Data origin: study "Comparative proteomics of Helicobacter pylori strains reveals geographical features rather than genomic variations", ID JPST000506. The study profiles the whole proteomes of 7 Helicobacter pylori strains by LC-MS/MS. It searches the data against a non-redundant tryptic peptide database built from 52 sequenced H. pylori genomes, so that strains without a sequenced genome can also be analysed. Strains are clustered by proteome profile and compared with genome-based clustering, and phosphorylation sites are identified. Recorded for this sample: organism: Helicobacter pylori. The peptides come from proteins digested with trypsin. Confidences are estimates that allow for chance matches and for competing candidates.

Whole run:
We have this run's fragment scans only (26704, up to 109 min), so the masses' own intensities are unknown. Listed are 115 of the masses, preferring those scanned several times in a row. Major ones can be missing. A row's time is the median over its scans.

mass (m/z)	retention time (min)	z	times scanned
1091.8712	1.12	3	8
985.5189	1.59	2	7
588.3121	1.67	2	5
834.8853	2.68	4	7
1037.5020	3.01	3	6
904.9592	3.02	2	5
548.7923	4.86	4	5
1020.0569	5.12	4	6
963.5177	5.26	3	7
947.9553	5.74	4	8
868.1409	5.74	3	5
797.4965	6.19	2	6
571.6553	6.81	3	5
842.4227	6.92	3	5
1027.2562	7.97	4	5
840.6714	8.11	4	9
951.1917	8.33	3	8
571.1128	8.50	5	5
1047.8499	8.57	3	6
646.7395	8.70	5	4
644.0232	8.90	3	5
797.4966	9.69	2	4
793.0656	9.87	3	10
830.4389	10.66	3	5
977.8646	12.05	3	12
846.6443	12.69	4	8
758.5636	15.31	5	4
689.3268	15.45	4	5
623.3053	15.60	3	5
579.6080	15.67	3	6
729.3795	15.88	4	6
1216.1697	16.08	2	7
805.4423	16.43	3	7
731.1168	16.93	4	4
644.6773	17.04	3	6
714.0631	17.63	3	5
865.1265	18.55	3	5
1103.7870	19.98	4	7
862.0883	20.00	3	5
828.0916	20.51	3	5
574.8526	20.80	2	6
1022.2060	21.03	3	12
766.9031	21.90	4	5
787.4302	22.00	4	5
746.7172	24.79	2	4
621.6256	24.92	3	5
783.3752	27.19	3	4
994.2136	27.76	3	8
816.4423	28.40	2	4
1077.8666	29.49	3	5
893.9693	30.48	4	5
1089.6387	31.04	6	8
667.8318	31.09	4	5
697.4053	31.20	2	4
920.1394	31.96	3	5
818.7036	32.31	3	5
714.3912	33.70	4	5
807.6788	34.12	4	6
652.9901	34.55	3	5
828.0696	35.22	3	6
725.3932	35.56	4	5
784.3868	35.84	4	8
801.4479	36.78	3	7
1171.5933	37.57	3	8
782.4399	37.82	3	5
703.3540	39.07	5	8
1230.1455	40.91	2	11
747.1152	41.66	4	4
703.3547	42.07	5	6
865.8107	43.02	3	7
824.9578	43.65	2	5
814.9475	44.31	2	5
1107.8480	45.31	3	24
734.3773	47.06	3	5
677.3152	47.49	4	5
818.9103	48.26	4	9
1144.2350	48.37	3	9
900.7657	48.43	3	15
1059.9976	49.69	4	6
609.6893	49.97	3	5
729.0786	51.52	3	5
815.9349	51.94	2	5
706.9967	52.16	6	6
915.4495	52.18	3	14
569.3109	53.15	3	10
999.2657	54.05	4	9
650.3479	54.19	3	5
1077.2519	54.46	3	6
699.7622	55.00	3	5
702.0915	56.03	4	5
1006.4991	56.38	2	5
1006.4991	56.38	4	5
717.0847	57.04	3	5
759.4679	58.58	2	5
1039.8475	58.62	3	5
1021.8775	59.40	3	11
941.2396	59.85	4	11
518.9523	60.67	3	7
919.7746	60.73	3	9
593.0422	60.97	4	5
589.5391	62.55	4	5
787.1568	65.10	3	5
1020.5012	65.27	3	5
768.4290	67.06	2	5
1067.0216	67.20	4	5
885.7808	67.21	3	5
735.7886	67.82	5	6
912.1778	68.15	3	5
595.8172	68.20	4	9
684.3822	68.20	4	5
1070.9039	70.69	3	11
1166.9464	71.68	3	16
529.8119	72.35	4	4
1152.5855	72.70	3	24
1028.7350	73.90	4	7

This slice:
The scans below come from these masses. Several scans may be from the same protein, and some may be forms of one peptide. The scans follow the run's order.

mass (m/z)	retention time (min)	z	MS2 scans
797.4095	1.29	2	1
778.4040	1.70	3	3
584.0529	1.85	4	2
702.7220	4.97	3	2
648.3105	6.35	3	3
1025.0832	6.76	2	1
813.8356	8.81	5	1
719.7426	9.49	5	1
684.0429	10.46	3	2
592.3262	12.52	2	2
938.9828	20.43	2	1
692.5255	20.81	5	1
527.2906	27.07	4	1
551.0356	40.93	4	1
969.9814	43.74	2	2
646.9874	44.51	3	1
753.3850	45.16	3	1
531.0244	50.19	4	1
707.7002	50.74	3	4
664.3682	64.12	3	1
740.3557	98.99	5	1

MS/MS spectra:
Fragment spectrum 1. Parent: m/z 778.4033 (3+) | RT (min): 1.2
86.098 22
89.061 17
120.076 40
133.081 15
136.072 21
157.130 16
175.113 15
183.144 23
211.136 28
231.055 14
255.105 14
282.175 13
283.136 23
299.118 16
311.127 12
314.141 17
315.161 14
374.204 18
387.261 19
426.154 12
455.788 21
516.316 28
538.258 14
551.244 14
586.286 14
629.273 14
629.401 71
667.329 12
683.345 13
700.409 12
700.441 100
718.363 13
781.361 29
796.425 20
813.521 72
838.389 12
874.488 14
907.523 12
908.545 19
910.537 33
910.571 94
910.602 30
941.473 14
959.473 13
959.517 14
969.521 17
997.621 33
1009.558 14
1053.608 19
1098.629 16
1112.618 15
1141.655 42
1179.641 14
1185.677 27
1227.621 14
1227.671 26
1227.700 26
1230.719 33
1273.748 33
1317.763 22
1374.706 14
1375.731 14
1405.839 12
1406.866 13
Proposed peptides:
1) ALNGTEPIYFDDSPLALEVIR - 99%
From: Threonine--tRNA ligase (thrS, P56071)
Peaks accounted for:
86.098 22 imm L/I
89.061 17 none
120.076 40 none
133.081 15 none
136.072 21 none
157.130 16 a2
175.113 15 y1
183.144 23 none
211.136 28 none
231.055 14 none
255.105 14 none
282.175 13 none
283.136 23 none
299.118 16 none
311.127 12 none
314.141 17 none
315.161 14 none
374.204 18 int(PIY)
387.261 19 y3
426.154 12 none
455.788 21 y8 2+
516.316 28 y4
538.258 14 none
551.244 14 none
586.286 14 b6
629.273 14 none
629.401 71 y5
667.329 12 none
683.345 13 b7
700.409 12 none
700.441 100 y6
718.363 13 none
781.361 29 none
796.425 20 b8
813.521 72 y7
838.389 12 none
874.488 14 y15 2+
907.523 12 none
908.545 19 none
910.537 33 none
910.571 94 y8
910.602 30 none
941.473 14 b9-H2O
959.473 13 b9
959.517 14 none
969.521 17 none
997.621 33 y9
1009.558 14 none
1053.608 19 none
1098.629 16 none
1112.618 15 y10
1141.655 42 none
1179.641 14 none
1185.677 27 none
1227.621 14 none
1227.671 26 y11
1227.700 26 none
1230.719 33 none
1273.748 33 none
1317.763 22 none
1374.706 14 y12
1375.731 14 y12 isotope
1405.839 12 none
1406.866 13 none

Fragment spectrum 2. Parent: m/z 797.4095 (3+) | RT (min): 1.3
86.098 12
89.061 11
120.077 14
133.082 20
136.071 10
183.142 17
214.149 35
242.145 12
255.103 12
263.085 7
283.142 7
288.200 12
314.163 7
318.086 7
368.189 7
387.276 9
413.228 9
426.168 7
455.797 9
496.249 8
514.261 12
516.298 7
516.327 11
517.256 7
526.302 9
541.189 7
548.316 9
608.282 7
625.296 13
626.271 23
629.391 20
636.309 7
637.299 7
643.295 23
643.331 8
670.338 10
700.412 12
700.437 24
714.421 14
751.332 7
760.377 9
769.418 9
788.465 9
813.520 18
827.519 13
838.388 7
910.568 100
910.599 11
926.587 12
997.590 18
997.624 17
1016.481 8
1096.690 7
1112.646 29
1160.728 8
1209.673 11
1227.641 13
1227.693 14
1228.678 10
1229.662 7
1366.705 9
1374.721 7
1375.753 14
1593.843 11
Compared with scan 1, the neutral mass is about 57.02 Da heavier. Recurring here: scan 1's y4, y5, y6, y7, y8, y8 2+ and y12. Shifted by that mass: scan 1's b6 to 643.295, b9 to 1016.481.
Proposed peptides:
1) [Carbamidomethyl]-ALNGTEPIYFDDSPLALEVIR - 70%
From: Threonine--tRNA ligase (thrS, P56071), if the peptide is right
Peaks accounted for:
86.098 12 imm L/I
89.061 11 none
120.077 14 none
133.082 20 none
136.071 10 none
183.142 17 none
214.149 35 a2
242.145 12 b2
255.103 12 none
263.085 7 none
283.142 7 none
288.200 12 y2
314.163 7 none
318.086 7 none
368.189 7 none
387.276 9 y3
413.228 9 b4
426.168 7 int(YFD)
455.797 9 y8 2+
496.249 8 b5-H2O
514.261 12 b5
516.298 7 none
516.327 11 y4
517.256 7 none
526.302 9 none
541.189 7 int(YFDD)
548.316 9 y10-NH3 2+
608.282 7 none
625.296 13 b6-H2O
626.271 23 b6-NH3
629.391 20 y5
636.309 7 int(PIYFD)
637.299 7 none
643.295 23 b6
643.331 8 none
670.338 10 none
700.412 12 none
700.437 24 y6
714.421 14 none
751.332 7 int(PIYFDD)
760.377 9 y13-H2O 2+
769.418 9 y13 2+
788.465 9 none
813.520 18 y7
827.519 13 none
838.388 7 none
910.568 100 y8
910.599 11 none
926.587 12 none
997.590 18 y9
997.624 17 none
1016.481 8 b9
1096.690 7 none
1112.646 29 y10
1160.728 8 none
1209.673 11 y11-H2O
1227.641 13 y11
1227.693 14 none
1228.678 10 none
1229.662 7 none
1366.705 9 none
1374.721 7 y12
1375.753 14 none
1593.843 11 none

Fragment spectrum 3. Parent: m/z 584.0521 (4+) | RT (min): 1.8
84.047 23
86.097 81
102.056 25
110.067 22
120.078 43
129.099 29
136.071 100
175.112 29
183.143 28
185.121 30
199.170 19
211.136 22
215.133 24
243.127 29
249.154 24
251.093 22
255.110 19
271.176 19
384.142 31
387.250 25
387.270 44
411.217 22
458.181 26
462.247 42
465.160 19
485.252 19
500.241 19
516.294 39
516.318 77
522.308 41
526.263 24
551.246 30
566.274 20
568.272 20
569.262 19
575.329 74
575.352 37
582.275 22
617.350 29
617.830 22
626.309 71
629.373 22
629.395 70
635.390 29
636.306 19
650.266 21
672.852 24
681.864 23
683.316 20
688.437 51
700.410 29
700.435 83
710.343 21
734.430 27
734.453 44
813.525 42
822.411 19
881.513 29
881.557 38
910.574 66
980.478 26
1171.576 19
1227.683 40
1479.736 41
Same neutral mass as scan 1, at another charge. The peaks in common include scan 1's y3, y4, y5, y6, y7, y8 and y11.
Proposed peptides:
1) ALNGTEPIYFDDSPLALEVIR - 90%
From: Threonine--tRNA ligase (thrS, P56071)
Peaks accounted for:
84.047 23 imm E-H2O
86.097 81 imm L/I
102.056 25 imm E
110.067 22 none
120.078 43 imm F
129.099 29 none
136.071 100 none
175.112 29 none
183.143 28 none
185.121 30 none
199.170 19 none
211.136 22 none
215.133 24 none
243.127 29 none
249.154 24 none
251.093 22 none
255.110 19 none
271.176 19 a3
384.142 31 none
387.250 25 none
387.270 44 y3
411.217 22 none
458.181 26 none
462.247 42 none
465.160 19 int(FDDS)
485.252 19 none
500.241 19 none
516.294 39 none
516.318 77 y4
522.308 41 none
526.263 24 none
551.246 30 none
566.274 20 none
568.272 20 b6-H2O
569.262 19 b6-NH3
575.329 74 none
575.352 37 none
582.275 22 none
617.350 29 none
617.830 22 none
626.309 71 none
629.373 22 none
629.395 70 y5
635.390 29 none
636.306 19 int(PIYFD)
650.266 21 none
672.852 24 none
681.864 23 none
683.316 20 b7
688.437 51 none
700.410 29 none
700.435 83 y6
710.343 21 none
734.430 27 none
734.453 44 none
813.525 42 y7
822.411 19 none
881.513 29 none
881.557 38 none
910.574 66 y8
980.478 26 y17-H2O 2+
1171.576 19 none
1227.683 40 y11
1479.736 41 none

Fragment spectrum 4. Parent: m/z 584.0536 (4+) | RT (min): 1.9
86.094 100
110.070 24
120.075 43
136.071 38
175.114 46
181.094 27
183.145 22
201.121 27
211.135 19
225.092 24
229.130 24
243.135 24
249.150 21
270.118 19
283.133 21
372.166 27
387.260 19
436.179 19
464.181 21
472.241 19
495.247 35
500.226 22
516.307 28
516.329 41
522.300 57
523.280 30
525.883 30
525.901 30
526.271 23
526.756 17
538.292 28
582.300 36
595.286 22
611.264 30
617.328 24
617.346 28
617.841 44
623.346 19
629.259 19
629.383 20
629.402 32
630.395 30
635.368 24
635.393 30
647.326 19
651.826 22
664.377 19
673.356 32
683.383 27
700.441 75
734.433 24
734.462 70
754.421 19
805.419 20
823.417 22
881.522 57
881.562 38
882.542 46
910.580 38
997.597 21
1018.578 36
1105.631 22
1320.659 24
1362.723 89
Same neutral mass as scan 1, in a different charge state. Shared peaks include that scan's y1, y3, y4, y5, y6 and y8.
Proposed peptides:
1) ALNGTEPIYFDDSPLALEVIR - 90%
From: Threonine--tRNA ligase (thrS, P56071)
Peaks accounted for:
86.094 100 imm L/I
110.070 24 none
120.075 43 none
136.071 38 none
175.114 46 y1
181.094 27 none
183.145 22 none
201.121 27 none
211.135 19 none
225.092 24 none
229.130 24 none
243.135 24 none
249.150 21 none
270.118 19 none
283.133 21 none
372.166 27 none
387.260 19 y3
436.179 19 none
464.181 21 none
472.241 19 none
495.247 35 none
500.226 22 none
516.307 28 y4
516.329 41 none
522.300 57 none
523.280 30 none
525.883 30 none
525.901 30 none
526.271 23 none
526.756 17 none
538.292 28 none
582.300 36 none
595.286 22 none
611.264 30 none
617.328 24 none
617.346 28 none
617.841 44 none
623.346 19 none
629.259 19 none
629.383 20 none
629.402 32 y5
630.395 30 none
635.368 24 none
635.393 30 none
647.326 19 none
651.826 22 none
664.377 19 none
673.356 32 none
683.383 27 y6-NH3
700.441 75 y6
734.433 24 none
734.462 70 none
754.421 19 none
805.419 20 none
823.417 22 none
881.522 57 none
881.562 38 none
882.542 46 none
910.580 38 y8
997.597 21 y9
1018.578 36 none
1105.631 22 none
1320.659 24 none
1362.723 89 none

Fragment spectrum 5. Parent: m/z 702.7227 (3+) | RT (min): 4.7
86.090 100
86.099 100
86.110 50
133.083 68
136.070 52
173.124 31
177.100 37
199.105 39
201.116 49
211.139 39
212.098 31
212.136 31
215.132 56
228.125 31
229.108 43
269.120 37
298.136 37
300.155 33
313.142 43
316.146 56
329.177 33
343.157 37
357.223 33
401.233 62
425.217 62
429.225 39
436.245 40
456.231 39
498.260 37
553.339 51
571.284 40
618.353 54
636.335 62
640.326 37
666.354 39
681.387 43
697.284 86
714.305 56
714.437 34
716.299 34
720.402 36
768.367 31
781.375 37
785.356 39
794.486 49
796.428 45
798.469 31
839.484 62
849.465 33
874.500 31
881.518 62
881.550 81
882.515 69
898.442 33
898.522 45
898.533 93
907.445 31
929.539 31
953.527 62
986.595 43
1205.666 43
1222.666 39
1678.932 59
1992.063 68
Proposed peptides:
1) ISDILNDINNISLQLH[Carbamidomethyl]VK - 35%
From: a variant or close relative of Serine hydroxymethyltransferase (glyA, P56089), if the peptide is right
Peaks accounted for:
86.090 100 none
86.099 100 imm L/I
86.110 50 none
133.083 68 none
136.070 52 none
173.124 31 a2
177.100 37 none
199.105 39 none
201.116 49 b2
211.139 39 none
212.098 31 none
212.136 31 none
215.132 56 none
228.125 31 none
229.108 43 none
269.120 37 none
298.136 37 b3-H2O
300.155 33 none
313.142 43 none
316.146 56 b3
329.177 33 int(SLQ)
343.157 37 int(LND)
357.223 33 none
401.233 62 a4
425.217 62 none
429.225 39 b4
436.245 40 none
456.231 39 none
498.260 37 none
553.339 51 y4
571.284 40 none
618.353 54 none
636.335 62 none
640.326 37 none
666.354 39 none
681.387 43 y5
697.284 86 none
714.305 56 none
714.437 34 none
716.299 34 none
720.402 36 none
768.367 31 none
781.375 37 none
785.356 39 none
794.486 49 y6
796.428 45 none
798.469 31 none
839.484 62 y14 2+
849.465 33 none
874.500 31 none
881.518 62 y7
881.550 81 none
882.515 69 y7 isotope
898.442 33 none
898.522 45 none
898.533 93 none
907.445 31 none
929.539 31 none
953.527 62 y16 2+
986.595 43 none
1205.666 43 y10-NH3
1222.666 39 y10
1678.932 59 none
1992.063 68 none

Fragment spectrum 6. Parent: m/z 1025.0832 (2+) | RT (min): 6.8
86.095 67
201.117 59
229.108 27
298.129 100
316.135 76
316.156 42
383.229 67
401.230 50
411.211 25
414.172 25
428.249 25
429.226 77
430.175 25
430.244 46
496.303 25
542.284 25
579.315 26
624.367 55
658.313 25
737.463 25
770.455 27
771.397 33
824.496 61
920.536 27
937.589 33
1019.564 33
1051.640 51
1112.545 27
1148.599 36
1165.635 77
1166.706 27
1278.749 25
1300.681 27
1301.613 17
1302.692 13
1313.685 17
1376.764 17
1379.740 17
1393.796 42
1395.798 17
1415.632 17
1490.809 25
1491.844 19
Proposed peptides:
1) ISDILNDINNISLQLHVK - 90%
From: a variant or close relative of Serine hydroxymethyltransferase (glyA, P56089)
Peaks accounted for:
86.095 67 imm L/I
201.117 59 b2
229.108 27 none
298.129 100 b3-H2O
316.135 76 none
316.156 42 b3
383.229 67 y3
401.230 50 none
411.211 25 b4-H2O
414.172 25 none
428.249 25 int(NISL)
429.226 77 b4
430.175 25 none
430.244 46 none
496.303 25 none
542.284 25 none
579.315 26 none
624.367 55 y5
658.313 25 none
737.463 25 y6
770.455 27 none
771.397 33 b7
824.496 61 y7
920.536 27 y8-NH3
937.589 33 y8
1019.564 33 none
1051.640 51 y9
1112.545 27 b10
1148.599 36 y10-NH3
1165.635 77 y10
1166.706 27 none
1278.749 25 y11
1300.681 27 none
1301.613 17 none
1302.692 13 none
1313.685 17 none
1376.764 17 y12-NH3
1379.740 17 none
1393.796 42 y12
1395.798 17 none
1415.632 17 none
1490.809 25 y13-NH3
1491.844 19 none

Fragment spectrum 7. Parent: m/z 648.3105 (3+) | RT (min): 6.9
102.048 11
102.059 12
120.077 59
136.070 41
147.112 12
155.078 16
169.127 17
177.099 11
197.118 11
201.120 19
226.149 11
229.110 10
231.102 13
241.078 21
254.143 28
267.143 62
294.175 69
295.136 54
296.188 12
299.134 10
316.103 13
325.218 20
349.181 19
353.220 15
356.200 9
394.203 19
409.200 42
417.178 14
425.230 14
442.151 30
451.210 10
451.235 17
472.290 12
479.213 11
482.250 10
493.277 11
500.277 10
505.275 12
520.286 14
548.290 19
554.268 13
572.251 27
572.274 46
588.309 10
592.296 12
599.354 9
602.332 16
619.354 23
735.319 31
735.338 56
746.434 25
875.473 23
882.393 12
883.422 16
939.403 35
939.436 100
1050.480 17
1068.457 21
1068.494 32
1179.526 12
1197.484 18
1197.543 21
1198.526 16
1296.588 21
Proposed peptides:
1) FFVGPVVEEGFYYDFK - 99%
From: Threonine--tRNA ligase (thrS, P56071)
Peaks accounted for:
102.048 11 none
102.059 12 none
120.077 59 a1
136.070 41 none
147.112 12 y1
155.078 16 int(GP)
169.127 17 none
177.099 11 none
197.118 11 none
201.120 19 none
226.149 11 none
229.110 10 none
231.102 13 none
241.078 21 none
254.143 28 none
267.143 62 a2
294.175 69 y2
295.136 54 b2
296.188 12 none
299.134 10 none
316.103 13 none
325.218 20 none
349.181 19 none
353.220 15 int(VGPV)
356.200 9 none
394.203 19 b3
409.200 42 y3
417.178 14 none
425.230 14 none
442.151 30 none
451.210 10 none
451.235 17 b4
472.290 12 none
479.213 11 none
482.250 10 none
493.277 11 none
500.277 10 none
505.275 12 none
520.286 14 a5
548.290 19 b5
554.268 13 y4-H2O
572.251 27 none
572.274 46 y4
588.309 10 none
592.296 12 none
599.354 9 none
602.332 16 none
619.354 23 none
735.319 31 none
735.338 56 y5
746.434 25 b7
875.473 23 b8
882.393 12 y6
883.422 16 none
939.403 35 none
939.436 100 y7
1050.480 17 y8-H2O
1068.457 21 y8
1068.494 32 none
1179.526 12 y9-H2O
1197.484 18 y9
1197.543 21 none
1198.526 16 none
1296.588 21 y10

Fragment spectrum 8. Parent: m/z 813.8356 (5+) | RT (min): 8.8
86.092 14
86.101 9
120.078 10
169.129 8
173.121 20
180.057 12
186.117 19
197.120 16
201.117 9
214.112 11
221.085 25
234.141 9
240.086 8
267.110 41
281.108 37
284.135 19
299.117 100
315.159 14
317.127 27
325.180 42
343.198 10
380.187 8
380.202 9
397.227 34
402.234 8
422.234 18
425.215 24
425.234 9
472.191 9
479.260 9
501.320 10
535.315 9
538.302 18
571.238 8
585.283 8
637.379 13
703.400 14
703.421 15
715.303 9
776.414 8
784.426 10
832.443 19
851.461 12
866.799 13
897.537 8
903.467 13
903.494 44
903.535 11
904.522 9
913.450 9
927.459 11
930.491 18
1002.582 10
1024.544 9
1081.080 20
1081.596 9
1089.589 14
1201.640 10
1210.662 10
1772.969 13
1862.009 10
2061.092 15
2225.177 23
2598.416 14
Proposed peptides: unknown

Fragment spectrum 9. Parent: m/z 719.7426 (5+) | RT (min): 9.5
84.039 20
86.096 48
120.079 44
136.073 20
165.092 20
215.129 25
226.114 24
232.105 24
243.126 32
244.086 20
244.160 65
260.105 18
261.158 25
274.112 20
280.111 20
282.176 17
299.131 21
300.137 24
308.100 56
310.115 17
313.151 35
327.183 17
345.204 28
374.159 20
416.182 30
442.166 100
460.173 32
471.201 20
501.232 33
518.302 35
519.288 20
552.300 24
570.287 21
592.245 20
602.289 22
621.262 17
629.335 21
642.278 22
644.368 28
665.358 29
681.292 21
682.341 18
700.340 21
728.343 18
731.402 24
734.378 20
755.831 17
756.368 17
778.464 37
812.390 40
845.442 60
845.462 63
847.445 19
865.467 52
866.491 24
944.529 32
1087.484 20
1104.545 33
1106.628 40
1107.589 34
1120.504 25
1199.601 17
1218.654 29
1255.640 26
Proposed peptides: no peptide assigned

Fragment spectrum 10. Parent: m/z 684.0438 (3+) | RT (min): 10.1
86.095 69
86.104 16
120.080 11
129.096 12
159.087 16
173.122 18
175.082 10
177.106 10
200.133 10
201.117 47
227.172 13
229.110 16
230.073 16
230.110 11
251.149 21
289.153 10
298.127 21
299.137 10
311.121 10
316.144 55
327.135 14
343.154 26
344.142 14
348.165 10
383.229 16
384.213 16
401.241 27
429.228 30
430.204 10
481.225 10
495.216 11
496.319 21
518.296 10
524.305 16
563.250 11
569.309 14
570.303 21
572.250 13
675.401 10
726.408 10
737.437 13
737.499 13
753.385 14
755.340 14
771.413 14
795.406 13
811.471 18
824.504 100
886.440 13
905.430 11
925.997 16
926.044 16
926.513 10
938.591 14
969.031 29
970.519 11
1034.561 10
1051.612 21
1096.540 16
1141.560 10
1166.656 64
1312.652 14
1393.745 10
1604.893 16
Against scan 6, the neutral mass is about 0.96 Da heavier. The peaks in common include that scan's b2, b4, b7, y3 and y7.
Proposed peptides:
1) ISDILNDIN[Deamidated]NISLQLHVK - 80%
2) ISDILN[Deamidated]DINNISLQLHVK - 15%
From: a variant or close relative of Serine hydroxymethyltransferase (glyA, P56089)
Peaks accounted for, assuming the first:
86.095 69 imm L/I
86.104 16 none
120.080 11 none
129.096 12 none
159.087 16 none
173.122 18 a2
175.082 10 none
177.106 10 none
200.133 10 none
201.117 47 b2
227.172 13 int(IL)
229.110 16 none
230.073 16 int(ND)
230.110 11 none
251.149 21 int(LH)
289.153 10 none
298.127 21 b3-H2O
299.137 10 none
311.121 10 none
316.144 55 b3
327.135 14 none
343.154 26 int(LND)
344.142 14 int(DIN[Deamidated])
348.165 10 none
383.229 16 y3
384.213 16 none
401.241 27 a4
429.228 30 b4
430.204 10 none
481.225 10 none
495.216 11 none
496.319 21 y4
518.296 10 none
524.305 16 b5-H2O
563.250 11 none
569.309 14 none
570.303 21 none
572.250 13 none
675.401 10 none
726.408 10 none
737.437 13 y6
737.499 13 none
753.385 14 b7-H2O
755.340 14 none
771.413 14 b7
795.406 13 none
811.471 18 y14 2+
824.504 100 y7
886.440 13 none
905.430 11 none
925.997 16 none
926.044 16 none
926.513 10 none
938.591 14 none
969.031 29 y17 2+
970.519 11 none
1034.561 10 y9-NH3
1051.612 21 y9
1096.540 16 b10-NH3
1141.560 10 none
1166.656 64 y10
1312.652 14 none
1393.745 10 none
1604.893 16 y14-NH3

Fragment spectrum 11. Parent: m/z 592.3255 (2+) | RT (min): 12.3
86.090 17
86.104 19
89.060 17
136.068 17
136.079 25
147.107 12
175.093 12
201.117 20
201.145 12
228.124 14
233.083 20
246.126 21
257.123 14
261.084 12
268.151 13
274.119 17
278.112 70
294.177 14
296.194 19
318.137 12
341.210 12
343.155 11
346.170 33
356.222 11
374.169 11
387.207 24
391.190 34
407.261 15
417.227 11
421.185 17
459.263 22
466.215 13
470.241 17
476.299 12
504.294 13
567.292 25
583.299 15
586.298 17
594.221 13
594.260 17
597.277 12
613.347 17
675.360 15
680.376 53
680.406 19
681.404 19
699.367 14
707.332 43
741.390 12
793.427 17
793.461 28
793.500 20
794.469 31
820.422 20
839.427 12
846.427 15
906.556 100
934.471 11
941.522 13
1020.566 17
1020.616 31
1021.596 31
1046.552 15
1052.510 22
Proposed peptides:
1) YNLLLC[Carbamidomethyl]LFK - 99%
From: Uncharacterized protein (B0X41_06600, A0AB36KEP9)
Peaks accounted for:
86.090 17 none
86.104 19 none
89.060 17 none
136.068 17 none
136.079 25 a1
147.107 12 y1
175.093 12 none
201.117 20 none
201.145 12 none
228.124 14 none
233.083 20 none
246.126 21 none
257.123 14 none
261.084 12 b2-NH3
268.151 13 none
274.119 17 none
278.112 70 b2
294.177 14 y2
296.194 19 none
318.137 12 none
341.210 12 int(NLL)
343.155 11 none
346.170 33 none
356.222 11 none
374.169 11 b3-NH3
387.207 24 int(LLC[Carbamidomethyl])
391.190 34 b3
407.261 15 y3
417.227 11 none
421.185 17 int(C[Carbamidomethyl]LF)
459.263 22 none
466.215 13 none
470.241 17 none
476.299 12 none
504.294 13 b4
567.292 25 y4
583.299 15 parent-H2O 2+
586.298 17 none
594.221 13 none
594.260 17 none
597.277 12 none
613.347 17 none
675.360 15 none
680.376 53 y5
680.406 19 none
681.404 19 none
699.367 14 none
707.332 43 none
741.390 12 none
793.427 17 none
793.461 28 y6
793.500 20 none
794.469 31 none
820.422 20 none
839.427 12 none
846.427 15 none
906.556 100 y7
934.471 11 none
941.522 13 none
1020.566 17 y8
1020.616 31 none
1021.596 31 none
1046.552 15 none
1052.510 22 none
Likely interfering peptide: DINKLDFSIANAEIIIEC[Carbamidomethyl]TGK, charge 4, m/z 591.81; its peaks: b3 343.155, b6 699.367, y6 707.332, y7 820.422, b7 846.427, b9 1046.552

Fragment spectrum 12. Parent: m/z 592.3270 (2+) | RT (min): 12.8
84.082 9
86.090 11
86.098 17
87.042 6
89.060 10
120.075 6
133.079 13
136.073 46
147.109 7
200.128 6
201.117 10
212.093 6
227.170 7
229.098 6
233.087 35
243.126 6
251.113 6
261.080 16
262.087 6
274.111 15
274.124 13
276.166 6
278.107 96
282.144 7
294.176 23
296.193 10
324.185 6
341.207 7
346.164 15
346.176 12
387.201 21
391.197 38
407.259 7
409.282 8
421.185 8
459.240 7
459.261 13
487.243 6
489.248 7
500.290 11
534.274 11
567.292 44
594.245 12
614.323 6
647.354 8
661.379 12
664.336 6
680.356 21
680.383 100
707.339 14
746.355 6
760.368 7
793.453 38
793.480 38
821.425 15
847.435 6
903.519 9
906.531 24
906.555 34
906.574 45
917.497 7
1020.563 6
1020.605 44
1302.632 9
Same precursor as scan 11. The peaks in common include scan 11's b3, y1, y2, y3, y4, y5, y6 and y7.
Proposed peptides:
1) YNLLLC[Carbamidomethyl]LFK - 99%
From: Uncharacterized protein (B0X41_06600, A0AB36KEP9)
Peaks accounted for:
84.082 9 imm K-NH3
86.090 11 none
86.098 17 imm L/I
87.042 6 none
89.060 10 none
120.075 6 none
133.079 13 none
136.073 46 imm Y
147.109 7 y1
200.128 6 none
201.117 10 none
212.093 6 none
227.170 7 int(LL)
229.098 6 none
233.087 35 none
243.126 6 none
251.113 6 none
261.080 16 b2-NH3
262.087 6 b2-NH3 isotope
274.111 15 none
274.124 13 int(LC[Carbamidomethyl])
276.166 6 y2-H2O
278.107 96 b2
282.144 7 none
294.176 23 y2
296.193 10 none
324.185 6 none
341.207 7 none
346.164 15 none
346.176 12 none
387.201 21 int(LLC[Carbamidomethyl])
391.197 38 b3
407.259 7 y3
409.282 8 none
421.185 8 int(C[Carbamidomethyl]LF)
459.240 7 none
459.261 13 none
487.243 6 b4-NH3
489.248 7 none
500.290 11 int(LLLC[Carbamidomethyl])
534.274 11 int(LC[Carbamidomethyl]LF)
567.292 44 y4
594.245 12 none
614.323 6 none
647.354 8 none
661.379 12 none
664.336 6 none
680.356 21 none
680.383 100 y5
707.339 14 none
746.355 6 none
760.368 7 b6-NH3
793.453 38 y6
793.480 38 none
821.425 15 none
847.435 6 none
903.519 9 none
906.531 24 none
906.555 34 y7
906.574 45 none
917.497 7 none
1020.563 6 b8-NH3
1020.605 44 y8
1302.632 9 none

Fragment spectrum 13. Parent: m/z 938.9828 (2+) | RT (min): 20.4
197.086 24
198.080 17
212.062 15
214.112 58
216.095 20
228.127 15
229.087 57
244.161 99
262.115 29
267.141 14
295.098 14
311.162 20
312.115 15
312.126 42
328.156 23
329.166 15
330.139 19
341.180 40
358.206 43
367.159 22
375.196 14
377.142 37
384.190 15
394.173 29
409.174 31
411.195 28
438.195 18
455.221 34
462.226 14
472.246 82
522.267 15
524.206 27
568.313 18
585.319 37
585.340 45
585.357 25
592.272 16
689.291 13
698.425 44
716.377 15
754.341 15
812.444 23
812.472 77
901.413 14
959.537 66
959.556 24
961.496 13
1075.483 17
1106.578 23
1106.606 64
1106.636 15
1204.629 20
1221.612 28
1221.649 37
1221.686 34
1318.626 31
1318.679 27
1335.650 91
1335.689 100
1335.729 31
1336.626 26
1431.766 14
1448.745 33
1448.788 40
Proposed peptides:
1) VNNTLNDFFNLLNNPK - 99%
From: Methyl-accepting chemotaxis protein (EGM89_02195, A0AB74KLL5)
Peaks accounted for:
197.086 24 b2-NH3
198.080 17 none
212.062 15 none
214.112 58 b2
216.095 20 int(NT)
228.127 15 none
229.087 57 int(NN)
244.161 99 y2
262.115 29 int(FN)
267.141 14 none
295.098 14 none
311.162 20 none
312.115 15 none
312.126 42 int(NNT-H2O)
328.156 23 b3
329.166 15 none
330.139 19 int(NNT)
341.180 40 y3-NH3
358.206 43 y3
367.159 22 none
375.196 14 int(FNL)
377.142 37 int(NDF)
384.190 15 none
394.173 29 none
409.174 31 none
411.195 28 b4-H2O
438.195 18 none
455.221 34 y4-NH3
462.226 14 none
472.246 82 y4
522.267 15 int(FFNL)
524.206 27 int(NDFF)
568.313 18 y5-NH3
585.319 37 none
585.340 45 y5
585.357 25 none
592.272 16 none
689.291 13 none
698.425 44 y6
716.377 15 y12-NH3 2+
754.341 15 b7-NH3
812.444 23 none
812.472 77 y7
901.413 14 b8-NH3
959.537 66 y8
959.556 24 none
961.496 13 none
1075.483 17 none
1106.578 23 none
1106.606 64 y9
1106.636 15 none
1204.629 20 y10-NH3
1221.612 28 y10
1221.649 37 none
1221.686 34 none
1318.626 31 y11-NH3
1318.679 27 none
1335.650 91 y11
1335.689 100 none
1335.729 31 none
1336.626 26 none
1431.766 14 y12-NH3
1448.745 33 y12
1448.788 40 none

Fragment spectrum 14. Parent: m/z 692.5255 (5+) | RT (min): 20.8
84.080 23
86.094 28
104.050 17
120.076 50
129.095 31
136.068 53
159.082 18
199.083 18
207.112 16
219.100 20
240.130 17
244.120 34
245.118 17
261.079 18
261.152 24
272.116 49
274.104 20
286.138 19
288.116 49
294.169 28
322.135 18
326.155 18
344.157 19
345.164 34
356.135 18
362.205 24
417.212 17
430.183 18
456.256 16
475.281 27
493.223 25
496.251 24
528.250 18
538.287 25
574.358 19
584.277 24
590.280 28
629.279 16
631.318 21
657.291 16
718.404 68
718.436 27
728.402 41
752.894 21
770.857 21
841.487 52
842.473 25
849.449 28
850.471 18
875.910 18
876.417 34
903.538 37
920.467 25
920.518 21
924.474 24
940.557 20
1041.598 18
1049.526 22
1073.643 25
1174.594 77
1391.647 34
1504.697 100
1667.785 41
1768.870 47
Proposed peptides:
1) RQNEHLEM[Oxidation]IASENYTFPSVM[Oxidation]EAMGSVLTNK - 90%
From: a variant or close relative of Serine hydroxymethyltransferase (glyA, P56089)
Peaks accounted for:
84.080 23 imm K-NH3
86.094 28 imm L/I
104.050 17 imm M
120.076 50 none
129.095 31 none
136.068 53 none
159.082 18 none
199.083 18 none
207.112 16 none
219.100 20 none
240.130 17 none
244.120 34 y2-NH3
245.118 17 none
261.079 18 none
261.152 24 y2
272.116 49 none
274.104 20 none
286.138 19 none
288.116 49 int(ASE)
294.169 28 none
322.135 18 none
326.155 18 none
344.157 19 none
345.164 34 y3-NH3
356.135 18 none
362.205 24 y3
417.212 17 none
430.183 18 none
456.256 16 none
475.281 27 y4
493.223 25 none
496.251 24 none
528.250 18 b4
538.287 25 none
574.358 19 y5
584.277 24 b9 2+
590.280 28 y11-NH3 2+
629.279 16 none
631.318 21 none
657.291 16 none
718.404 68 y7
718.436 27 none
728.402 41 none
752.894 21 none
770.857 21 none
841.487 52 none
842.473 25 none
849.449 28 y8
850.471 18 none
875.910 18 none
876.417 34 none
903.538 37 none
920.467 25 y9
920.518 21 none
924.474 24 none
940.557 20 none
1041.598 18 none
1049.526 22 y10
1073.643 25 none
1174.594 77 b10-CH4SO
1391.647 34 none
1504.697 100 b13-CH4SO
1667.785 41 b14-CH4SO
1768.870 47 none

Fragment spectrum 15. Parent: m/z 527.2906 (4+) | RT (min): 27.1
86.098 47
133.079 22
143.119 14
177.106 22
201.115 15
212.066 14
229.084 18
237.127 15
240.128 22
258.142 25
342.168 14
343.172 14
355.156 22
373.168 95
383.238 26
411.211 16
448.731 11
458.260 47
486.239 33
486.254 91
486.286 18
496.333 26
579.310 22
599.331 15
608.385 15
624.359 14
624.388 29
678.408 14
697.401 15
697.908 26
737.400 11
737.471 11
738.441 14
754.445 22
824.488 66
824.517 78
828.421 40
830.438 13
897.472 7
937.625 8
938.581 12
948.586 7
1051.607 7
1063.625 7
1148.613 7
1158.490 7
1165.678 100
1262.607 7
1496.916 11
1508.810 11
Compared with scan 6, this peptide measures about 56.98 Da heavier. The peaks in common include scan 6's y3, y6 and y7.
Proposed peptides:
1) [Carbamidomethyl]-ISDILNDINNISLQLHVK - 70%
From: a variant or close relative of Serine hydroxymethyltransferase (glyA, P56089), if the peptide is right
Peaks accounted for:
86.098 47 imm L/I
133.079 22 none
143.119 14 a1
177.106 22 none
201.115 15 none
212.066 14 none
229.084 18 none
237.127 15 none
240.128 22 b2-H2O
258.142 25 b2
342.168 14 none
343.172 14 none
355.156 22 b3-H2O
373.168 95 b3
383.238 26 y3
411.211 16 none
448.731 11 none
458.260 47 a4
486.239 33 none
486.254 91 b4
486.286 18 none
496.333 26 y4
579.310 22 none
599.331 15 b5
608.385 15 none
624.359 14 none
624.388 29 y5
678.408 14 none
697.401 15 y12 2+
697.908 26 none
737.400 11 none
737.471 11 y6
738.441 14 none
754.445 22 y13 2+
824.488 66 y7
824.517 78 none
828.421 40 b7
830.438 13 none
897.472 7 none
937.625 8 none
938.581 12 none
948.586 7 none
1051.607 7 y9
1063.625 7 none
1148.613 7 y10-NH3
1158.490 7 none
1165.678 100 y10
1262.607 7 none
1496.916 11 none
1508.810 11 none

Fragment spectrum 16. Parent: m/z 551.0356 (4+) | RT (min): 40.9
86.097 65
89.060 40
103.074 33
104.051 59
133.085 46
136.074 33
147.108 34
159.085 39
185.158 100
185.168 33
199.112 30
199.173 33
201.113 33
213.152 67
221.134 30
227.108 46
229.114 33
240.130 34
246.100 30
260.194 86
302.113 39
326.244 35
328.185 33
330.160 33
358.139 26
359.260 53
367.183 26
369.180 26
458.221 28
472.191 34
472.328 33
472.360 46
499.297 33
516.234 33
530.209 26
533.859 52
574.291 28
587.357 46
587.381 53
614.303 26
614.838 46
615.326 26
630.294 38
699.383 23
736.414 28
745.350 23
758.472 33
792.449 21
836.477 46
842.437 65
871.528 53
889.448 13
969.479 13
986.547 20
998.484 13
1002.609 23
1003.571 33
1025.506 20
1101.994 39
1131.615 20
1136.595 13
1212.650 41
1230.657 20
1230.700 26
Proposed peptides:
1) VLITDWNMPEMNGLDLVIK - 99%
From: a variant or close relative of Chemotaxis protein CheY1 (cheY1, P71403)
Peaks accounted for:
86.097 65 imm L/I
89.060 40 none
103.074 33 none
104.051 59 imm M
133.085 46 none
136.074 33 none
147.108 34 y1
159.085 39 none
185.158 100 none
185.168 33 a2
199.112 30 none
199.173 33 none
201.113 33 none
213.152 67 b2
221.134 30 none
227.108 46 none
229.114 33 none
240.130 34 none
246.100 30 none
260.194 86 y2
302.113 39 none
326.244 35 b3
328.185 33 int(DLV)
330.160 33 none
358.139 26 int(MPE)
359.260 53 y3
367.183 26 none
369.180 26 none
458.221 28 none
472.191 34 int(NMPE)
472.328 33 none
472.360 46 y4
499.297 33 none
516.234 33 none
530.209 26 none
533.859 52 none
574.291 28 none
587.357 46 none
587.381 53 y5
614.303 26 none
614.838 46 y11 2+
615.326 26 none
630.294 38 none
699.383 23 none
736.414 28 none
745.350 23 none
758.472 33 none
792.449 21 none
836.477 46 none
842.437 65 b7
871.528 53 y8
889.448 13 none
969.479 13 none
986.547 20 none
998.484 13 none
1002.609 23 none
1003.571 33 none
1025.506 20 none
1101.994 39 none
1131.615 20 y10
1136.595 13 none
1212.650 41 none
1230.657 20 none
1230.700 26 none

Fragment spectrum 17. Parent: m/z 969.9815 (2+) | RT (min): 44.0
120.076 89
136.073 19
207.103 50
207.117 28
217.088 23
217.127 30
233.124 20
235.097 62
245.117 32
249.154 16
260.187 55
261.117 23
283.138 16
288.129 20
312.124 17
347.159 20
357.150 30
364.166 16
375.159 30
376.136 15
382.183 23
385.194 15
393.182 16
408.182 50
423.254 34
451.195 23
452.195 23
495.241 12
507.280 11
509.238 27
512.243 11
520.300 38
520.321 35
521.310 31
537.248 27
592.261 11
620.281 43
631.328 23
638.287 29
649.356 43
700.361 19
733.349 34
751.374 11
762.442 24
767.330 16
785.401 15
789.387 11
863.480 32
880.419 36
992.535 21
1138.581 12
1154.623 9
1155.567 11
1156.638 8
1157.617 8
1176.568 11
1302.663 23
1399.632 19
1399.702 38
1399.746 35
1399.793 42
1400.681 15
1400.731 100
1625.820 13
Proposed peptides:
1) SFFSAPFYETIEPYLK - 99%
From: L-seryl-tRNA(Sec) selenium transferase (selA, A0A7K1NZG4)
Peaks accounted for:
120.076 89 none
136.073 19 imm Y
207.103 50 none
207.117 28 a2
217.088 23 none
217.127 30 none
233.124 20 none
235.097 62 none
245.117 32 none
249.154 16 none
260.187 55 y2
261.117 23 none
283.138 16 none
288.129 20 none
312.124 17 none
347.159 20 none
357.150 30 none
364.166 16 b3-H2O
375.159 30 none
376.136 15 none
382.183 23 b3
385.194 15 none
393.182 16 none
408.182 50 none
423.254 34 y3
451.195 23 b4-H2O
452.195 23 none
495.241 12 none
507.280 11 none
509.238 27 none
512.243 11 none
520.300 38 none
520.321 35 y4
521.310 31 none
537.248 27 none
592.261 11 none
620.281 43 none
631.328 23 y5-H2O
638.287 29 int(PFYET)
649.356 43 y5
700.361 19 y11 2+
733.349 34 none
751.374 11 int(PFYETI)
762.442 24 y6
767.330 16 none
785.401 15 none
789.387 11 none
863.480 32 y7
880.419 36 none
992.535 21 y8
1138.581 12 y9-NH3
1154.623 9 none
1155.567 11 y9
1156.638 8 none
1157.617 8 none
1176.568 11 none
1302.663 23 y10
1399.632 19 none
1399.702 38 y11
1399.746 35 none
1399.793 42 none
1400.681 15 none
1400.731 100 none
1625.820 13 none

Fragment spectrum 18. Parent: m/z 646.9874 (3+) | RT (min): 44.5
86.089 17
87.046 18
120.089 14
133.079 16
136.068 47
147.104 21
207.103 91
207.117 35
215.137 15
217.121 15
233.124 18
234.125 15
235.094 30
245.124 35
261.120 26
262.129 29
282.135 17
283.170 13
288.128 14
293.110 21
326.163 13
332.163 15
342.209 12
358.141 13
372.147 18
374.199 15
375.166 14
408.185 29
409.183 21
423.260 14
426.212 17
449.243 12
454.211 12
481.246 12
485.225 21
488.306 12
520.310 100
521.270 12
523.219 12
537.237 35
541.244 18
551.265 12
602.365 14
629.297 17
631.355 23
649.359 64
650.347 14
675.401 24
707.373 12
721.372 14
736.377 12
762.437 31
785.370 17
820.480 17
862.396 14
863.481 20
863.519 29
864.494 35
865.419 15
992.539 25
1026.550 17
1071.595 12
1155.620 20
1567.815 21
The same neutral mass as scan 17, at another charge. The peaks in common include scan 17's y3, y4, y5, y6, y7 and y8.
Proposed peptides:
1) SFFSAPFYETIEPYLK - 90%
From: L-seryl-tRNA(Sec) selenium transferase (selA, A0A7K1NZG4)
Peaks accounted for:
86.089 17 none
87.046 18 none
120.089 14 none
133.079 16 none
136.068 47 none
147.104 21 none
207.103 91 none
207.117 35 a2
215.137 15 none
217.121 15 none
233.124 18 none
234.125 15 none
235.094 30 none
245.124 35 none
261.120 26 none
262.129 29 none
282.135 17 none
283.170 13 none
288.128 14 none
293.110 21 none
326.163 13 none
332.163 15 none
342.209 12 none
358.141 13 none
372.147 18 none
374.199 15 none
375.166 14 none
408.185 29 int(PFY)
409.183 21 none
423.260 14 y3
426.212 17 none
449.243 12 none
454.211 12 none
481.246 12 none
485.225 21 none
488.306 12 none
520.310 100 y4
521.270 12 none
523.219 12 none
537.237 35 int(PFYE)
541.244 18 none
551.265 12 none
602.365 14 none
629.297 17 none
631.355 23 y5-H2O
649.359 64 y5
650.347 14 none
675.401 24 none
707.373 12 none
721.372 14 none
736.377 12 none
762.437 31 y6
785.370 17 none
820.480 17 none
862.396 14 none
863.481 20 y7
863.519 29 none
864.494 35 none
865.419 15 none
992.539 25 y8
1026.550 17 none
1071.595 12 none
1155.620 20 y9
1567.815 21 none

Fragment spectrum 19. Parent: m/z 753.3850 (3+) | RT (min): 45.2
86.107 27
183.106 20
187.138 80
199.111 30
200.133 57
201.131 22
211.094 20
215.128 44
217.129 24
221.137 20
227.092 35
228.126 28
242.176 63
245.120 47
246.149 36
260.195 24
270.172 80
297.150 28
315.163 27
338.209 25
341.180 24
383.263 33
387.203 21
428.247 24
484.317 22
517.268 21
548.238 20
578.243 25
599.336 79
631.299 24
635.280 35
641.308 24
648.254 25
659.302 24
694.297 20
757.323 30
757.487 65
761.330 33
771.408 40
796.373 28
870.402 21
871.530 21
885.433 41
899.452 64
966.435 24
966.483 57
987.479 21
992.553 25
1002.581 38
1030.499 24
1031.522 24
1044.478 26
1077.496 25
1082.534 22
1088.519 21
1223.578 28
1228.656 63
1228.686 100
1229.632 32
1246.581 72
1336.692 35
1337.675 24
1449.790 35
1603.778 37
Against scan 16, this peptide measures about 57.02 Da heavier. Recurring here: scan 16's y2 and y8. Moved by the same mass: that scan's b2 to 270.172, b3 to 383.263, b7 to 899.452.
Proposed peptides:
1) [Carbamidomethyl]-VLITDWNMPEMNGLDLVIK - 70%
From: a variant or close relative of Chemotaxis protein CheY1 (cheY1, P71403), if the peptide is right
Peaks accounted for:
86.107 27 none
183.106 20 none
187.138 80 none
199.111 30 none
200.133 57 none
201.131 22 none
211.094 20 none
215.128 44 none
217.129 24 none
221.137 20 none
227.092 35 none
228.126 28 none
242.176 63 none
245.120 47 none
246.149 36 none
260.195 24 y2
270.172 80 b2
297.150 28 none
315.163 27 none
338.209 25 none
341.180 24 none
383.263 33 b3
387.203 21 none
428.247 24 none
484.317 22 b4
517.268 21 none
548.238 20 none
578.243 25 none
599.336 79 b5
631.299 24 none
635.280 35 none
641.308 24 none
648.254 25 none
659.302 24 none
694.297 20 none
757.323 30 none
757.487 65 y7
761.330 33 none
771.408 40 none
796.373 28 none
870.402 21 none
871.530 21 y8
885.433 41 none
899.452 64 b7
966.435 24 none
966.483 57 none
987.479 21 none
992.553 25 none
1002.581 38 y9
1030.499 24 b8
1031.522 24 none
1044.478 26 none
1077.496 25 none
1082.534 22 none
1088.519 21 none
1223.578 28 none
1228.656 63 y11
1228.686 100 none
1229.632 32 none
1246.581 72 none
1336.692 35 none
1337.675 24 none
1449.790 35 none
1603.778 37 none

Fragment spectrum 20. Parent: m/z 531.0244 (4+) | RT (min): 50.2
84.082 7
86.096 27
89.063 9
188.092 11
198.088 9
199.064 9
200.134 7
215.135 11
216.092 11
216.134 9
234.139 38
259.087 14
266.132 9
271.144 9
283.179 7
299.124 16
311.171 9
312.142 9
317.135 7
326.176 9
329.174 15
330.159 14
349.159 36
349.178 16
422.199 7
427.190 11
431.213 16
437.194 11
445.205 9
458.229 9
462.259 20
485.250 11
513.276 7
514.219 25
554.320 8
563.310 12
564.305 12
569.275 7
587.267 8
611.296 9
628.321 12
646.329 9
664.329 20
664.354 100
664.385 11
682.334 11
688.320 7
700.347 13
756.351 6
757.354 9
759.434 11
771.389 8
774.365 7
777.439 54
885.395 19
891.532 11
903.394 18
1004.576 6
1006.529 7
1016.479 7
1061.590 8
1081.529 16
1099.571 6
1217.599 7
Proposed peptides:
1) NTTQSLEEITNIITTIDSK - 99%
From: Methyl-accepting chemotaxis protein (EGM89_02195, A0AB74KLL5)
Peaks accounted for:
84.082 7 imm K-NH3
86.096 27 imm L/I
89.063 9 none
188.092 11 none
198.088 9 b2-H2O
199.064 9 b2-NH3
200.134 7 none
215.135 11 int(IT)
216.092 11 b2
216.134 9 y2-H2O
234.139 38 y2
259.087 14 none
266.132 9 none
271.144 9 none
283.179 7 none
299.124 16 b3-H2O
311.171 9 none
312.142 9 none
317.135 7 b3
326.176 9 none
329.174 15 none
330.159 14 none
349.159 36 none
349.178 16 y3
422.199 7 none
427.190 11 b4-H2O
431.213 16 int(TTID)
437.194 11 none
445.205 9 b4
458.229 9 int(QSLE)
462.259 20 y4
485.250 11 none
513.276 7 none
514.219 25 b5-H2O
554.320 8 none
563.310 12 y5
564.305 12 none
569.275 7 none
587.267 8 none
611.296 9 none
628.321 12 none
646.329 9 y6-H2O
664.329 20 none
664.354 100 y6
664.385 11 none
682.334 11 none
688.320 7 none
700.347 13 none
756.351 6 b7-H2O
757.354 9 b7-NH3
759.434 11 y7-H2O
771.389 8 none
774.365 7 b7
777.439 54 y7
885.395 19 b8-H2O
891.532 11 none
903.394 18 b8
1004.576 6 y9
1006.529 7 none
1016.479 7 b9
1061.590 8 none
1081.529 16 none
1099.571 6 none
1217.599 7 none

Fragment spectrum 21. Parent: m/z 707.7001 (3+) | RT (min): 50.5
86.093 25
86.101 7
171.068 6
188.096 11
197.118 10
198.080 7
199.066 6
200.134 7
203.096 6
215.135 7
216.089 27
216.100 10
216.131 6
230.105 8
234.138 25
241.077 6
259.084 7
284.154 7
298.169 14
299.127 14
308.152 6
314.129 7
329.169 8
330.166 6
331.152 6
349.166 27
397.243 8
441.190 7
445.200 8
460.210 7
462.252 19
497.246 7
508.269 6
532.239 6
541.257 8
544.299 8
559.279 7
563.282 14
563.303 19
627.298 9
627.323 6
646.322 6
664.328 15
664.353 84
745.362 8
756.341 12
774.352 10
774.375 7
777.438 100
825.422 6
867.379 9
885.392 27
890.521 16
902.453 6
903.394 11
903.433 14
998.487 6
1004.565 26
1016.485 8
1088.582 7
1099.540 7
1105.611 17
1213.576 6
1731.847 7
Same neutral mass as scan 20, in a different charge state and at about the same time. The peaks in common include that scan's b8, b9, y2, y4, y5, y6, y7 and y9.
Proposed peptides:
1) NTTQSLEEITNIITTIDSK - 99%
From: Methyl-accepting chemotaxis protein (EGM89_02195, A0AB74KLL5)
Peaks accounted for:
86.093 25 none
86.101 7 none
171.068 6 none
188.096 11 a2
197.118 10 none
198.080 7 b2-H2O
199.066 6 b2-NH3
200.134 7 none
203.096 6 none
215.135 7 int(IT)
216.089 27 none
216.100 10 b2
216.131 6 y2-H2O
230.105 8 none
234.138 25 y2
241.077 6 none
259.084 7 none
284.154 7 none
298.169 14 none
299.127 14 b3-H2O
308.152 6 none
314.129 7 none
329.169 8 none
330.166 6 int(SLE)
331.152 6 y3-H2O
349.166 27 y3
397.243 8 none
441.190 7 none
445.200 8 b4
460.210 7 none
462.252 19 y4
497.246 7 none
508.269 6 none
532.239 6 b5
541.257 8 none
544.299 8 y10-H2O 2+
559.279 7 none
563.282 14 none
563.303 19 y5
627.298 9 b6-H2O
627.323 6 none
646.322 6 y6-H2O
664.328 15 none
664.353 84 y6
745.362 8 none
756.341 12 b7-H2O
774.352 10 b7
774.375 7 none
777.438 100 y7
825.422 6 none
867.379 9 none
885.392 27 b8-H2O
890.521 16 y8
902.453 6 none
903.394 11 b8
903.433 14 none
998.487 6 b9-H2O
1004.565 26 y9
1016.485 8 b9
1088.582 7 y10-NH3
1099.540 7 b10-H2O
1105.611 17 y10
1213.576 6 b11-H2O
1731.847 7 none

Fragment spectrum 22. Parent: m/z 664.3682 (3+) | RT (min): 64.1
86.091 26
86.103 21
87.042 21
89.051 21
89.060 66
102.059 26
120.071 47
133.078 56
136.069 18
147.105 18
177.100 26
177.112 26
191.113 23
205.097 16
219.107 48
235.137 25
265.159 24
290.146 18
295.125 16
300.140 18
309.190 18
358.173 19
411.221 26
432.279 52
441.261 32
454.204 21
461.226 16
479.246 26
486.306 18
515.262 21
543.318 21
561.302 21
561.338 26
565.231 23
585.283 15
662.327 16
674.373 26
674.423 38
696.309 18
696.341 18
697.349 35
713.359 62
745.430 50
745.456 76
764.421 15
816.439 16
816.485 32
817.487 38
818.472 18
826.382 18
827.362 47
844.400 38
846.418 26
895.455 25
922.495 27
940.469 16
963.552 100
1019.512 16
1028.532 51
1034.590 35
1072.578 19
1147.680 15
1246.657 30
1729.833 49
Proposed peptides:
1) LQNNATAMLAFAALESVVK - 90%
From: Cag pathogenicity island protein (HP0529, Q75WX7)
Peaks accounted for:
86.091 26 none
86.103 21 none
87.042 21 none
89.051 21 none
89.060 66 none
102.059 26 none
120.071 47 none
133.078 56 none
136.069 18 none
147.105 18 none
177.100 26 none
177.112 26 none
191.113 23 none
205.097 16 none
219.107 48 none
235.137 25 none
265.159 24 none
290.146 18 none
295.125 16 none
300.140 18 none
309.190 18 none
358.173 19 int(NATA)
411.221 26 none
432.279 52 y4
441.261 32 none
454.204 21 none
461.226 16 none
479.246 26 none
486.306 18 none
515.262 21 none
543.318 21 y5-H2O
561.302 21 none
561.338 26 y5
565.231 23 none
585.283 15 none
662.327 16 none
674.373 26 none
674.423 38 y6
696.309 18 none
696.341 18 b7-NH3
697.349 35 none
713.359 62 b7
745.430 50 none
745.456 76 y7
764.421 15 none
816.439 16 none
816.485 32 y8
817.487 38 none
818.472 18 y16 2+
826.382 18 b8-H2O
827.362 47 b8-NH3
844.400 38 b8
846.418 26 none
895.455 25 none
922.495 27 none
940.469 16 b9-NH3
963.552 100 y9
1019.512 16 none
1028.532 51 b10
1034.590 35 y10
1072.578 19 none
1147.680 15 y11
1246.657 30 b12
1729.833 49 none

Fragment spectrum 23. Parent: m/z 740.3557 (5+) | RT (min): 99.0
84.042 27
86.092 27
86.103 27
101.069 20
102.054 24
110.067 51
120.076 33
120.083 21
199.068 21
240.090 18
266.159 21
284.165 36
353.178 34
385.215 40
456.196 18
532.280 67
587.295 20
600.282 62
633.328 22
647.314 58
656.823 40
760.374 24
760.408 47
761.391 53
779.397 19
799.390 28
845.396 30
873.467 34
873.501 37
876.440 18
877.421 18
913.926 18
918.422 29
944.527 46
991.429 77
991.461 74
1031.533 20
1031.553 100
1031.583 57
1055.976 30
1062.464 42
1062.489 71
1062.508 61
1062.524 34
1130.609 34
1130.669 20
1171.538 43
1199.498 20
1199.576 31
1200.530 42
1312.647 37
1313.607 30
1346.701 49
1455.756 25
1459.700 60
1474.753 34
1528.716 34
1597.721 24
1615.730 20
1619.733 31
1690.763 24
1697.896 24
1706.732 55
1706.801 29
Proposed peptides:
1) VREFTQDDAHIFC[Carbamidomethyl]SFEQIQSEVSAILDFTHK - 99%
From: Threonine--tRNA ligase (thrS, P56071)
Peaks accounted for:
84.042 27 imm E-H2O
86.092 27 none
86.103 27 none
101.069 20 imm Q
102.054 24 imm E
110.067 51 none
120.076 33 b2-NH3 2+
120.083 21 imm F
199.068 21 none
240.090 18 none
266.159 21 y2-H2O
284.165 36 y2
353.178 34 none
385.215 40 b3
456.196 18 none
532.280 67 b4
587.295 20 none
600.282 62 b10 2+
633.328 22 b5
647.314 58 y5
656.823 40 b11 2+
760.374 24 none
760.408 47 y6
761.391 53 b6
779.397 19 none
799.390 28 none
845.396 30 b14-NH3 2+
873.467 34 y7
873.501 37 none
876.440 18 b7
877.421 18 none
913.926 18 none
918.422 29 b15-H2O 2+
944.527 46 y8
991.429 77 none
991.461 74 b8
1031.533 20 y18-NH3 2+
1031.553 100 y9
1031.583 57 none
1055.976 30 b17 2+
1062.464 42 none
1062.489 71 b9
1062.508 61 none
1062.524 34 none
1130.609 34 y10
1130.669 20 none
1171.538 43 a10
1199.498 20 none
1199.576 31 b10
1200.530 42 none
1312.647 37 b11
1313.607 30 none
1346.701 49 y12
1455.756 25 none
1459.700 60 b12
1474.753 34 y13
1528.716 34 none
1597.721 24 none
1615.730 20 none
1619.733 31 b13
1690.763 24 none
1697.896 24 y15-H2O
1706.732 55 b14
1706.801 29 none

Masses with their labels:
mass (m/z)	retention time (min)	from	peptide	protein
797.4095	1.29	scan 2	[Carbamidomethyl]-ALNGTEPIYFDDSPLALEVIR (uncertain)	thrS, if the peptide is right
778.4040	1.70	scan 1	ALNGTEPIYFDDSPLALEVIR	thrS
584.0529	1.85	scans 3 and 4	ALNGTEPIYFDDSPLALEVIR	thrS
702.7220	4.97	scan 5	ISDILNDINNISLQLH[Carbamidomethyl]VK (only a guess)	a variant or close relative of glyA, if the peptide is right
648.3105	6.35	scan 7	FFVGPVVEEGFYYDFK	thrS
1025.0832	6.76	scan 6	ISDILNDINNISLQLHVK	a variant or close relative of glyA
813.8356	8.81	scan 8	unknown	-
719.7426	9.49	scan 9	unknown	-
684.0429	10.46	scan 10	ISDILNDIN[Deamidated]NISLQLHVK (site uncertain)	a variant or close relative of glyA
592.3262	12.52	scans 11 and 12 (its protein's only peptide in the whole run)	YNLLLC[Carbamidomethyl]LFK	Uncharacterized protein (A0AB36KEP9) (rests on one peptide)
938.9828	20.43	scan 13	VNNTLNDFFNLLNNPK	Methyl-accepting chemotaxis protein (A0AB74KLL5)
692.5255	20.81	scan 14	RQNEHLEM[Oxidation]IASENYTFPSVM[Oxidation]EAMGSVLTNK	a variant or close relative of glyA
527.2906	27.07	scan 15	[Carbamidomethyl]-ISDILNDINNISLQLHVK (uncertain)	a variant or close relative of glyA, if the peptide is right
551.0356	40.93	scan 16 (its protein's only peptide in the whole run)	VLITDWNMPEMNGLDLVIK	a variant or close relative of cheY1 (rests on one peptide)
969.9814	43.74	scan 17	SFFSAPFYETIEPYLK	selA
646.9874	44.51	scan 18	SFFSAPFYETIEPYLK	selA
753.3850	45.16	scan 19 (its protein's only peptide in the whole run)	[Carbamidomethyl]-VLITDWNMPEMNGLDLVIK (uncertain)	a variant or close relative of cheY1, if the peptide is right (rests on one peptide)
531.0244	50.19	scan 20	NTTQSLEEITNIITTIDSK	Methyl-accepting chemotaxis protein (A0AB74KLL5)
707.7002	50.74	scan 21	NTTQSLEEITNIITTIDSK	Methyl-accepting chemotaxis protein (A0AB74KLL5)
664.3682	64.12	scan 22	LQNNATAMLAFAALESVVK	Cag pathogenicity island protein (Q75WX7)
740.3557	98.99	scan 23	VREFTQDDAHIFC[Carbamidomethyl]SFEQIQSEVSAILDFTHK	thrS

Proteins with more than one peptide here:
- Scans 1, 3, 4, 7 and 23: 3 peptides of Threonine--tRNA ligase (thrS, P56071). These scans cover residues 31-51, 71-86 and 352-382 of its 612 residues. Scan 2 may belong here too.
- Scans 6, 10 and 14: 2 peptides of Serine hydroxymethyltransferase (glyA, P56089) or of its close relatives. Scans 5 and 15 may belong here too.
- Scans 13, 20 and 21: 2 peptides of Methyl-accepting chemotaxis protein (EGM89_02195, A0AB74KLL5). These scans cover residues 332-347 and 516-534 of its 673 residues.